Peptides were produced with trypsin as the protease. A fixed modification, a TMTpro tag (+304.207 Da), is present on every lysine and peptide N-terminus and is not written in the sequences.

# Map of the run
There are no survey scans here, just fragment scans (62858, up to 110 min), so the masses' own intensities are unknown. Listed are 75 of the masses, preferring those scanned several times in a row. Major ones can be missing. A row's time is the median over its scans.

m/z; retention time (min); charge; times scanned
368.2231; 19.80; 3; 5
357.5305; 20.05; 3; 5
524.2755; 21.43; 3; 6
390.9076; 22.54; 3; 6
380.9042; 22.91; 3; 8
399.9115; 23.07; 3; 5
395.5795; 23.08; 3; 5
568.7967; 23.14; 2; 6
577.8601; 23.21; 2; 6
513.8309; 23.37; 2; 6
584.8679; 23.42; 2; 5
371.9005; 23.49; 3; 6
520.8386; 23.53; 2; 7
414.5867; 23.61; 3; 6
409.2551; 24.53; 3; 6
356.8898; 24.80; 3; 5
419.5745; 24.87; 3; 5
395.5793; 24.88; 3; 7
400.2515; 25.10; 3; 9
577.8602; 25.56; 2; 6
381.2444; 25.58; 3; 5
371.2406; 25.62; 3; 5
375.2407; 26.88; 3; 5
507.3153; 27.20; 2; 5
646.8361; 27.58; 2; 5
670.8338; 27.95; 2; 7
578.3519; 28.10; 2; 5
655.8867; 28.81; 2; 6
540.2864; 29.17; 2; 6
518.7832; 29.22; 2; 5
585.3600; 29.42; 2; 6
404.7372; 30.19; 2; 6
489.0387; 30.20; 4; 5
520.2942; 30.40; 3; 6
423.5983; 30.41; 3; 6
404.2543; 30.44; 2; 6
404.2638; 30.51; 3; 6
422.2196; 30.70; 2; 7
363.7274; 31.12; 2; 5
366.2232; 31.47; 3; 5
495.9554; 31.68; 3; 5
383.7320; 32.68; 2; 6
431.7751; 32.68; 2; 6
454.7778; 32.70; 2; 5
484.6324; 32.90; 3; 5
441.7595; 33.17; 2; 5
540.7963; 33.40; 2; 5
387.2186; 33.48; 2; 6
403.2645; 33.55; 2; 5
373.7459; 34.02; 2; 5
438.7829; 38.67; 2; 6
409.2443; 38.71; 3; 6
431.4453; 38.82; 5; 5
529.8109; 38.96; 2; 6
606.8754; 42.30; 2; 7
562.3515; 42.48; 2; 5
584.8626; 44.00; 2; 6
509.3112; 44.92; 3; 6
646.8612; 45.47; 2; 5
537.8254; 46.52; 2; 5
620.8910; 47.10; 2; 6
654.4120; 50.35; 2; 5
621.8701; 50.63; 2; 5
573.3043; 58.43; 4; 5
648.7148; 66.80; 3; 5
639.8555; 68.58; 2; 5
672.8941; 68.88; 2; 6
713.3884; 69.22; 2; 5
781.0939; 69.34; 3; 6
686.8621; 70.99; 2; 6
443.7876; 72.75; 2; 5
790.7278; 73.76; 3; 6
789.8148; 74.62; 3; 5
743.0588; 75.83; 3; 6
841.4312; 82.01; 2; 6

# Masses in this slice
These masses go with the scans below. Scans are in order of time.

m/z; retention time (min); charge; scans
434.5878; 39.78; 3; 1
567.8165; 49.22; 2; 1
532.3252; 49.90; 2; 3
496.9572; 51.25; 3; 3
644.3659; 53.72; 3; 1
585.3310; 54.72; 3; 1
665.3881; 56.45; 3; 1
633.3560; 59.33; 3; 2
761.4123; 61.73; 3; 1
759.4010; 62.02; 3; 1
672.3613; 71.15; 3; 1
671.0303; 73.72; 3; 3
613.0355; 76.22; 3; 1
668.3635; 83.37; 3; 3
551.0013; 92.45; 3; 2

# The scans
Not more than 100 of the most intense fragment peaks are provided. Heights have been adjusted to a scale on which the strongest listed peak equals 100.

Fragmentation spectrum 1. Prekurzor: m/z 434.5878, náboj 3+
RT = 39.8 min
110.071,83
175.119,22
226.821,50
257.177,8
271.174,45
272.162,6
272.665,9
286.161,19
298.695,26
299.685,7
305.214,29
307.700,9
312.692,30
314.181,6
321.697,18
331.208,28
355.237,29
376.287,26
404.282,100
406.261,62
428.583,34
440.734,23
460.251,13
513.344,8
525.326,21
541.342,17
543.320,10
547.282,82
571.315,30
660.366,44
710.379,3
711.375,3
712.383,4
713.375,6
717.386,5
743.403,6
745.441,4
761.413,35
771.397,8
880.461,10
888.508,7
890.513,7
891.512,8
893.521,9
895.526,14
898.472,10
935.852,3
First choice: VHTLSEGVR
Estimated probability: 0.99
Ion assignments: 110.071 (H immonium), 175.119 (y1), 271.174 (b2++), 305.214 (tag ion), 312.692 (b3-H2O++), 314.181 (y3-NH3), 321.697 (b3++), 331.208 (y3), 376.287 (a1), 404.282 (b1), 428.583 (precursor-H2O+++), 440.734 (y8-H2O++), 460.251 (y4), 513.344 (a2), 541.342 (b2), 547.282 (y5), 660.366 (y6), 743.403 (y7-H2O), 761.413 (y7), 880.461 (y8-H2O), 898.472 (y8)

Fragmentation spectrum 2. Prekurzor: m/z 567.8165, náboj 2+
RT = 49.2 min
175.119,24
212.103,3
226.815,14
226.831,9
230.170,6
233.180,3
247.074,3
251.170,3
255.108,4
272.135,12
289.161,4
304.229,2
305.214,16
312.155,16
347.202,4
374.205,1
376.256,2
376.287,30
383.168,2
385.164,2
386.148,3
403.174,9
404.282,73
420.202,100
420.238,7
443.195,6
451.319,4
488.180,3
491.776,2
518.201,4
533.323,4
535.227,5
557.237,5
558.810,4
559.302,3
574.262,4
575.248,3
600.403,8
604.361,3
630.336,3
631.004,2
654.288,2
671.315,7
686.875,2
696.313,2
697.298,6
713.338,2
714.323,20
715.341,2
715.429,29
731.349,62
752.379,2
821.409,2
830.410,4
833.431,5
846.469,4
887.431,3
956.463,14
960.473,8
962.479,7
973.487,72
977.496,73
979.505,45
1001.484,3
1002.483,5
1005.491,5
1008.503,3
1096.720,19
First choice: VPVDMNR
Estimated probability: 0.98
Ion assignments: 175.119 (y1), 247.074 (DM internal), 272.135 (y2-NH3), 289.161 (y2), 305.214 (tag ion), 312.155 (PVD internal), 376.287 (a1), 403.174 (y3-NH3), 404.282 (b1), 420.202 (y3), 443.195 (PVDM internal), 518.201 (y4-NH3), 535.227 (y4), 557.237 (PVDMN internal), 558.810 (precursor-H2O++), 559.302 (precursor-NH3++), 600.403 (b3), 713.338 (y6-H2O), 714.323 (y6-NH3), 715.429 (b4), 731.349 (y6), 846.469 (b5)

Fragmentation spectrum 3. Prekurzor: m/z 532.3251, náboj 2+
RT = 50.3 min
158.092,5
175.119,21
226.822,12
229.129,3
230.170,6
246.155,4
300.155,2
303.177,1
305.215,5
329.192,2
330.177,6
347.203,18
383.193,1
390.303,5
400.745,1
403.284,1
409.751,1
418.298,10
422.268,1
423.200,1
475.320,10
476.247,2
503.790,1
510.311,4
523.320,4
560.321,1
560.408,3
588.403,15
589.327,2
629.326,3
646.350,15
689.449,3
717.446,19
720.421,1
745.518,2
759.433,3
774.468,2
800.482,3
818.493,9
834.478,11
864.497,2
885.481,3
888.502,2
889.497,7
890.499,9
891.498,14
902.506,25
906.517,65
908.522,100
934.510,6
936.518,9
First choice: IGLETAR
Estimated probability: 0.95
Ion assignments: 158.092 (y1-NH3), 175.119 (y1), 229.129 (y2-NH3), 246.155 (y2), 300.155 (GLE internal), 305.215 (tag ion), 329.192 (y3-H2O), 330.177 (y3-NH3), 347.203 (y3), 390.303 (a1), 418.298 (b1), 475.320 (b2), 476.247 (y4), 523.320 (precursor-H2O++), 560.408 (a3), 588.403 (b3), 589.327 (y5), 629.326 (y6-NH3), 646.350 (y6), 689.449 (a4), 717.446 (b4), 800.482 (b5-H2O), 818.493 (b5)

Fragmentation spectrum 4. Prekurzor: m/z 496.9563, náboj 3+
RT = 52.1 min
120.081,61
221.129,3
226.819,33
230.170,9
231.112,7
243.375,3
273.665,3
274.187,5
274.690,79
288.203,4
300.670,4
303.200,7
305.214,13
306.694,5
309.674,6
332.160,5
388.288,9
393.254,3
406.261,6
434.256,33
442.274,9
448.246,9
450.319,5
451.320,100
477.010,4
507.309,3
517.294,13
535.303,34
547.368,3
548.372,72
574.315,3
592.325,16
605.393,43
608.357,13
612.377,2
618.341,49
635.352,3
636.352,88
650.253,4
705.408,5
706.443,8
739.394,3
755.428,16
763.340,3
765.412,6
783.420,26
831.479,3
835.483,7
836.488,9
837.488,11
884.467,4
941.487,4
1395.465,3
First choice: ETTFTGPK
Estimated probability: 0.99
Ion assignments: 120.081 (F immonium), 274.690 (y2++), 303.200 (y3++), 305.214 (tag ion), 406.261 (a1), 434.256 (b1), 451.320 (y1), 507.309 (a2), 517.294 (b2-H2O), 535.303 (b2), 548.372 (y2), 605.393 (y3), 608.357 (a3), 618.341 (b3-H2O), 636.352 (b3), 706.443 (y4), 755.428 (a4), 765.412 (b4-H2O), 783.420 (b4), 836.488 (y5-NH3), 884.467 (b5), 941.487 (b6)

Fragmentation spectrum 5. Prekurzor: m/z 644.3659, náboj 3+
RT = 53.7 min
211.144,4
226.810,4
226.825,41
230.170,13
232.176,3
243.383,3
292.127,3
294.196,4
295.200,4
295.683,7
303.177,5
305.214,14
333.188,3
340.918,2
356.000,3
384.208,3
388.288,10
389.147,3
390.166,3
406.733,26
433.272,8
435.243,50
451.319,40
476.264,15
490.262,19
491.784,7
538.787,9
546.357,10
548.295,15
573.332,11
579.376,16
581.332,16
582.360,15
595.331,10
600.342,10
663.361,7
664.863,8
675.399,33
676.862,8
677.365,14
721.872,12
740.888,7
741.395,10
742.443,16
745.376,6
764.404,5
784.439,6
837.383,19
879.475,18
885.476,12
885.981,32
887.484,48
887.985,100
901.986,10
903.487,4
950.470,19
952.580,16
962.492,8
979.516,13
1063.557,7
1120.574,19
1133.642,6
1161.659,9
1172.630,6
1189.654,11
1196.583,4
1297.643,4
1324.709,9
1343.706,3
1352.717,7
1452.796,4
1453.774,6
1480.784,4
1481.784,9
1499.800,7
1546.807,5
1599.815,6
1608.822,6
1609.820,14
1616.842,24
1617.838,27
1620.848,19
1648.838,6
First choice: ERPYEPLYQK
Estimated probability: 0.99
Ion assignments: 295.683 (b2++), 305.214 (tag ion), 390.166 (PYE internal), 451.319 (y1), 490.262 (b5++), 538.787 (b6++), 573.332 (b2-NH3), 579.376 (y2), 595.331 (b7++), 676.862 (b8++), 740.888 (b9++), 741.395 (b9++ isotope), 742.443 (y3), 952.580 (y5), 962.492 (b5-NH3), 979.516 (b5), 1161.659 (a7), 1172.630 (b7-NH3), 1189.654 (b7), 1324.709 (y8-NH3), 1352.717 (b8), 1480.784 (b9)
Likely co-fragmented peptide: AGIEHGLLYNQEQR, charge 3, m/z 644.68; its peaks: 303.177 (y2), 433.272 (b2), 546.357 (b3), 675.399 (b4), 837.383 (y6), 950.470 (y7), 1063.557 (y8), 1120.574 (y9)

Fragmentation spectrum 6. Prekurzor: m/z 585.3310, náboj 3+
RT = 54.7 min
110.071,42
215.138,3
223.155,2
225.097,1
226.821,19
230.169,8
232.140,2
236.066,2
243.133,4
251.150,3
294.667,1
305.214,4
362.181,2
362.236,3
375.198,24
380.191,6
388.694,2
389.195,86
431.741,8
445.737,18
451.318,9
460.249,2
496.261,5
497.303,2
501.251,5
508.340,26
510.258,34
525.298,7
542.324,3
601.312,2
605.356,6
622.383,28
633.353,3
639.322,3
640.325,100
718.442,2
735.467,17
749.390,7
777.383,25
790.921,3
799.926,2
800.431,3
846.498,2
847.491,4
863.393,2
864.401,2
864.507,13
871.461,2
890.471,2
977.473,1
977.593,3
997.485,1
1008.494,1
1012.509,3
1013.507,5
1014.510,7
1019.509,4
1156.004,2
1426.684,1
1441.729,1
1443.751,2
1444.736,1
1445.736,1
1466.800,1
First choice: GYDHLELNGK
Estimated probability: 0.99
Ion assignments: 110.071 (H immonium), 215.138 (LE-CO internal), 223.155 (HL-CO internal), 243.133 (LE internal), 251.150 (HL internal), 305.214 (tag ion), 362.236 (b1), 380.191 (b4-H2O++), 389.195 (b4++), 445.737 (b5++), 451.318 (y1), 497.303 (a2), 501.251 (b6-H2O++), 508.340 (y2), 510.258 (b6++), 525.298 (b2), 605.356 (y3-NH3), 622.383 (y3), 640.325 (b3), 718.442 (y4-NH3), 735.467 (y4), 749.390 (a4), 777.383 (b4), 846.498 (y5-H2O), 847.491 (y5-NH3), 864.507 (y5), 890.471 (b5), 977.593 (y6), 1019.509 (b6)

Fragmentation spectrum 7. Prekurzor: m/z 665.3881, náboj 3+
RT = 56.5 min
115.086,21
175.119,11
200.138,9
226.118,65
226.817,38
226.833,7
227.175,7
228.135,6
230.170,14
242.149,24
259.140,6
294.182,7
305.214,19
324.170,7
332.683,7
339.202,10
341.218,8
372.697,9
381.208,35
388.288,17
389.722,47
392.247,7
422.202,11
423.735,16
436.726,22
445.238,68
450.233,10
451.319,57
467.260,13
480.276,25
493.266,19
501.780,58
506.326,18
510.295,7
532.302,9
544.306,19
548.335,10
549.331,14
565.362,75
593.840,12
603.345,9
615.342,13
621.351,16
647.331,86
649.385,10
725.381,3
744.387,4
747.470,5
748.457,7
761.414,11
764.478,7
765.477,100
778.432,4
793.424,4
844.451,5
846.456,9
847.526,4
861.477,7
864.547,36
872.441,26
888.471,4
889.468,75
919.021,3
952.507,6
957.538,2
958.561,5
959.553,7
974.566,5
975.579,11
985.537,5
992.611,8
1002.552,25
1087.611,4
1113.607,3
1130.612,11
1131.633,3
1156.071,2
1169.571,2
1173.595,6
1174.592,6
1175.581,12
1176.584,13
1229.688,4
First choice: SR(+0.98)DPQLQVVTNK
Estimated probability: 0.85
Ion assignments: 200.138 (QV-CO internal), 226.118 (PQ internal), 228.135 (QV internal), 242.149 (QL internal), 305.214 (tag ion), 324.170 (b3-NH3++), 332.683 (b3++), 339.202 (PQL internal), 341.218 (LQV internal), 372.697 (b4-NH3++), 381.208 (b4++), 392.247 (b1), 436.726 (b5-NH3++), 445.238 (b5++), 451.319 (y1), 467.260 (PQLQ internal), 493.266 (b6-NH3++), 501.780 (b6++), 532.302 (b2-NH3), 548.335 (y2-NH3), 549.331 (b2), 565.362 (y2), 615.342 (b8++), 647.331 (b3-NH3), 649.385 (y3-NH3), 744.387 (b4-NH3), 747.470 (y4-H2O), 748.457 (y4-NH3), 761.414 (b4), 765.477 (y4), 847.526 (y5-NH3), 861.477 (a5), 864.547 (y5), 872.441 (b5-NH3), 889.468 (b5), 975.579 (y6-NH3), 992.611 (y6), 1002.552 (b6), 1130.612 (b7), 1229.688 (b8)

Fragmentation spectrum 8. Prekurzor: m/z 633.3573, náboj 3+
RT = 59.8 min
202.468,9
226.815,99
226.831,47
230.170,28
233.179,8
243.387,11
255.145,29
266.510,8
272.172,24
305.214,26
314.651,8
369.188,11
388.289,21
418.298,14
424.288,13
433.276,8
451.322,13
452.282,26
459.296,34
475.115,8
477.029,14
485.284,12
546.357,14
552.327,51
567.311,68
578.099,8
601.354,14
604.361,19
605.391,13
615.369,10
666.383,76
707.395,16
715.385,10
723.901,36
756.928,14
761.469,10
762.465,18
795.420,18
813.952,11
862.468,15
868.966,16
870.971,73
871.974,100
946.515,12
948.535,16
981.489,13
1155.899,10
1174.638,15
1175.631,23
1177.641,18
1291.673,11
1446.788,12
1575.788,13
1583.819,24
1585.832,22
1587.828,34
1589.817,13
First choice: FN(+0.98)IDADKVNPR
Estimated probability: 0.99
Ion assignments: 255.145 (y2-NH3), 272.172 (y2), 305.214 (tag ion), 369.188 (y3-NH3), 424.288 (a1), 452.282 (b1), 459.296 (y5++), 485.284 (y4), 552.327 (y7++), 567.311 (b2), 666.383 (y9++), 707.395 (b7++), 715.385 (y10-NH3++), 723.901 (y10++), 756.928 (b8++), 795.420 (b4), 813.952 (b9++), 981.489 (b6), 1446.788 (y10)

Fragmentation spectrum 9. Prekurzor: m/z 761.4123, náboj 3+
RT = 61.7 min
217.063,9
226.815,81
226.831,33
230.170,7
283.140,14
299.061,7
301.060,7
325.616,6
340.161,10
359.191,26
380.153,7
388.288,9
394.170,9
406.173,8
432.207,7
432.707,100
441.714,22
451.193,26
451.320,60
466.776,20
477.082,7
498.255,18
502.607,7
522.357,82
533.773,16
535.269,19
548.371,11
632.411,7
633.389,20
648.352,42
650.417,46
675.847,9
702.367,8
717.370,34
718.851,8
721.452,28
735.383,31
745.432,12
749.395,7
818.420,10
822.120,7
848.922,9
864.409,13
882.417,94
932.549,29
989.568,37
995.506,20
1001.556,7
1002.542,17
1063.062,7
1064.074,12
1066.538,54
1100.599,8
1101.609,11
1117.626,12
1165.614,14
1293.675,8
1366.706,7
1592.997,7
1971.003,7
First choice: DDLSM(+15.99)IAVQGPNAQAK
Estimated probability: 0.99
Ion assignments: 283.140 (QGP internal), 340.161 (GPNA internal), 451.320 (y1), 466.776 (y6++), 522.357 (y2), 535.269 (b2), 633.389 (y3-NH3), 648.352 (b3), 650.417 (y3), 717.370 (b4-H2O), 721.452 (y4), 735.383 (b4), 818.420 (b5-CH4SO), 864.409 (b5-H2O), 882.417 (b5), 932.549 (y6), 989.568 (y7), 995.506 (b6), 1002.542 (b7-CH4SO), 1066.538 (b7), 1100.599 (y8-NH3), 1101.609 (b8-CH4SO), 1117.626 (y8), 1165.614 (b8), 1293.675 (b9)

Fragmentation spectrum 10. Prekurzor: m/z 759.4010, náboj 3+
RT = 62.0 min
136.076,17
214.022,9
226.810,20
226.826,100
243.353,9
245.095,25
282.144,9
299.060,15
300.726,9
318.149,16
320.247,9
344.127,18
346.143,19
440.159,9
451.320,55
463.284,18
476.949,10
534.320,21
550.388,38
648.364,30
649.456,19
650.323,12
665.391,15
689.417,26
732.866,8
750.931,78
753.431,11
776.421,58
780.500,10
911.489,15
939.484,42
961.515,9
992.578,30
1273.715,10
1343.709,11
First choice: GTANQYPM(+15.99)TPDMVVK
Estimated probability: 0.99
Ion assignments: 136.076 (Y immonium), 245.095 (PM(+15.99) internal), 344.127 (PDM internal), 346.143 (PM(+15.99)T internal), 451.320 (y1), 463.284 (b2), 534.320 (b3), 550.388 (y2), 648.364 (b4), 649.456 (y3), 776.421 (b5), 780.500 (y4), 911.489 (a6), 939.484 (b6), 992.578 (y6), 1273.715 (y9-CH4SO)

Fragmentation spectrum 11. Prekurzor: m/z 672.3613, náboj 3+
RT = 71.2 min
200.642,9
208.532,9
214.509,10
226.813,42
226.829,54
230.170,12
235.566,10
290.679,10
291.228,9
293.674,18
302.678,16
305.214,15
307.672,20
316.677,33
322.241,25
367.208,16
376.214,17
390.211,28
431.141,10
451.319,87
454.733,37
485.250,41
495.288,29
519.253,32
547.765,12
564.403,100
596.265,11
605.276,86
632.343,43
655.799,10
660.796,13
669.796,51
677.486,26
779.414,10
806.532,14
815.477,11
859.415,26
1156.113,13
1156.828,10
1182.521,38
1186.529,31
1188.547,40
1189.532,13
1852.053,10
First choice: W(+3.99)HFEEGDEILK
Estimated probability: 0.90
Ion assignments: 305.214 (tag ion), 307.672 (b2-H2O++), 316.677 (b2++), 390.211 (b3++), 431.141 (EEGD internal), 451.319 (y1), 454.733 (b4++), 495.288 (b1), 519.253 (b5++), 547.765 (b6++), 564.403 (y2), 605.276 (b7++), 632.343 (b2), 660.796 (b8-H2O++), 669.796 (b8++), 677.486 (y3), 779.414 (b3), 806.532 (y4)

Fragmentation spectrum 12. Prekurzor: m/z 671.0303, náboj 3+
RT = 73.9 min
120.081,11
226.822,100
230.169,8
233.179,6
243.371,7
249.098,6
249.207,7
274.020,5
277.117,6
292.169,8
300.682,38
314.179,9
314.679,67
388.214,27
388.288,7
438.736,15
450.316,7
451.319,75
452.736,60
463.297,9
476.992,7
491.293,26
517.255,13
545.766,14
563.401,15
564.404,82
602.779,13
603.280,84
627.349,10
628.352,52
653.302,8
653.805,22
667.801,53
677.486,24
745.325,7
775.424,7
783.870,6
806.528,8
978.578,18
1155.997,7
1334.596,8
Against scan 11, the neutral mass is about 3.99 Da lighter. Recurring here: that scan's y1, y2, y3 and y4. Moved by the same mass, divided by the ion's charge: that scan's b1 to 491.293, b2 to 628.352, b2++ to 314.679, b3 to 775.424, b3++ to 388.214.
First choice: WHFEEGDEILK
Estimated probability: 0.99
Ion assignments: 120.081 (F immonium), 277.117 (FE internal), 314.679 (b2++), 388.214 (b3++), 451.319 (y1), 452.736 (b4++), 463.297 (a1), 491.293 (b1), 517.255 (b5++), 545.766 (b6++), 564.404 (y2), 603.280 (b7++), 628.352 (b2), 667.801 (b8++), 677.486 (y3), 775.424 (b3), 806.528 (y4), 978.578 (y6), 1334.596 (b8)

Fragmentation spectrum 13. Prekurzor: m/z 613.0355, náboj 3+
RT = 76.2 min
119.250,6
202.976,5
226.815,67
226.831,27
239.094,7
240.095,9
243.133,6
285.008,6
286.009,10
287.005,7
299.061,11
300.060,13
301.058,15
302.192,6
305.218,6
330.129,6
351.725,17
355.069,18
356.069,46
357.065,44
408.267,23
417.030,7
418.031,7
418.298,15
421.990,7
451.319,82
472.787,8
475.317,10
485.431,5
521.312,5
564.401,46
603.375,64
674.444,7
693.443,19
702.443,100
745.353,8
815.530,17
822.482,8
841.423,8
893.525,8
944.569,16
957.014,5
First choice: IGQVIEAEEIK
Estimated probability: 0.99
Ion assignments: 243.133 (IE internal), 330.129 (EAE internal), 418.298 (b1), 451.319 (y1), 475.317 (b2), 564.401 (y2), 603.375 (b3), 674.444 (a4), 693.443 (y3), 702.443 (b4), 815.530 (b5), 822.482 (y4), 893.525 (y5), 944.569 (b6)

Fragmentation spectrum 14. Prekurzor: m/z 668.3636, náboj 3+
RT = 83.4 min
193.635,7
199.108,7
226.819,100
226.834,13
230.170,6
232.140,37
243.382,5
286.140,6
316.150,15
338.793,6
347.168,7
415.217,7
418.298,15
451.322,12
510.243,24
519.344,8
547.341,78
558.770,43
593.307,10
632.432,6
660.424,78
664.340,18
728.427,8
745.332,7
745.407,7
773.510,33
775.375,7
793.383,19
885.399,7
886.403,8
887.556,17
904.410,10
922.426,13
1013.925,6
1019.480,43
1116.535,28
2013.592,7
First choice: LELINPPEEAFVDGR
Estimated probability: 0.99
Ion assignments: 232.140 (y2), 347.168 (y3), 418.298 (b1), 510.243 (y9++), 519.344 (a2), 547.341 (b2), 558.770 (y10++), 593.307 (y5), 632.432 (a3), 660.424 (b3), 664.340 (y6), 773.510 (b4), 775.375 (y7-H2O), 793.383 (y7), 887.556 (b5), 904.410 (y8-H2O), 922.426 (y8), 1019.480 (y9), 1116.535 (y10)

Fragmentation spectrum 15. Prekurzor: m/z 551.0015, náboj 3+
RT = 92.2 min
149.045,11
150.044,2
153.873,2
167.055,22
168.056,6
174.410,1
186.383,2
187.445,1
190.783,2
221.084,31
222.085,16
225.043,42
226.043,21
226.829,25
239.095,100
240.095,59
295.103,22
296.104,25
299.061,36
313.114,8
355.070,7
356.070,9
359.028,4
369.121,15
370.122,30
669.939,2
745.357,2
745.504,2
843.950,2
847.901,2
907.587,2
First choice: unknown

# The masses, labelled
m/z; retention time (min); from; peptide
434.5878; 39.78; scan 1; VHTLSEGVR
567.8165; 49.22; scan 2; VPVDMNR
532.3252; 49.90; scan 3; IGLETAR
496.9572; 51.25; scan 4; ETTFTGPK
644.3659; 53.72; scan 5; ERPYEPLYQK
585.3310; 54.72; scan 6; GYDHLELNGK
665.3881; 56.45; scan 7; SR(+0.98)DPQLQVVTNK
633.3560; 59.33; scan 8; FN(+0.98)IDADKVNPR
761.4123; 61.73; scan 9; DDLSM(+15.99)IAVQGPNAQAK
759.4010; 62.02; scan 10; GTANQYPM(+15.99)TPDMVVK
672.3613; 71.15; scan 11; W(+3.99)HFEEGDEILK
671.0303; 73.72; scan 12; WHFEEGDEILK
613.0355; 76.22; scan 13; IGQVIEAEEIK
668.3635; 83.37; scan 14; LELINPPEEAFVDGR
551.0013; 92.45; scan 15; no label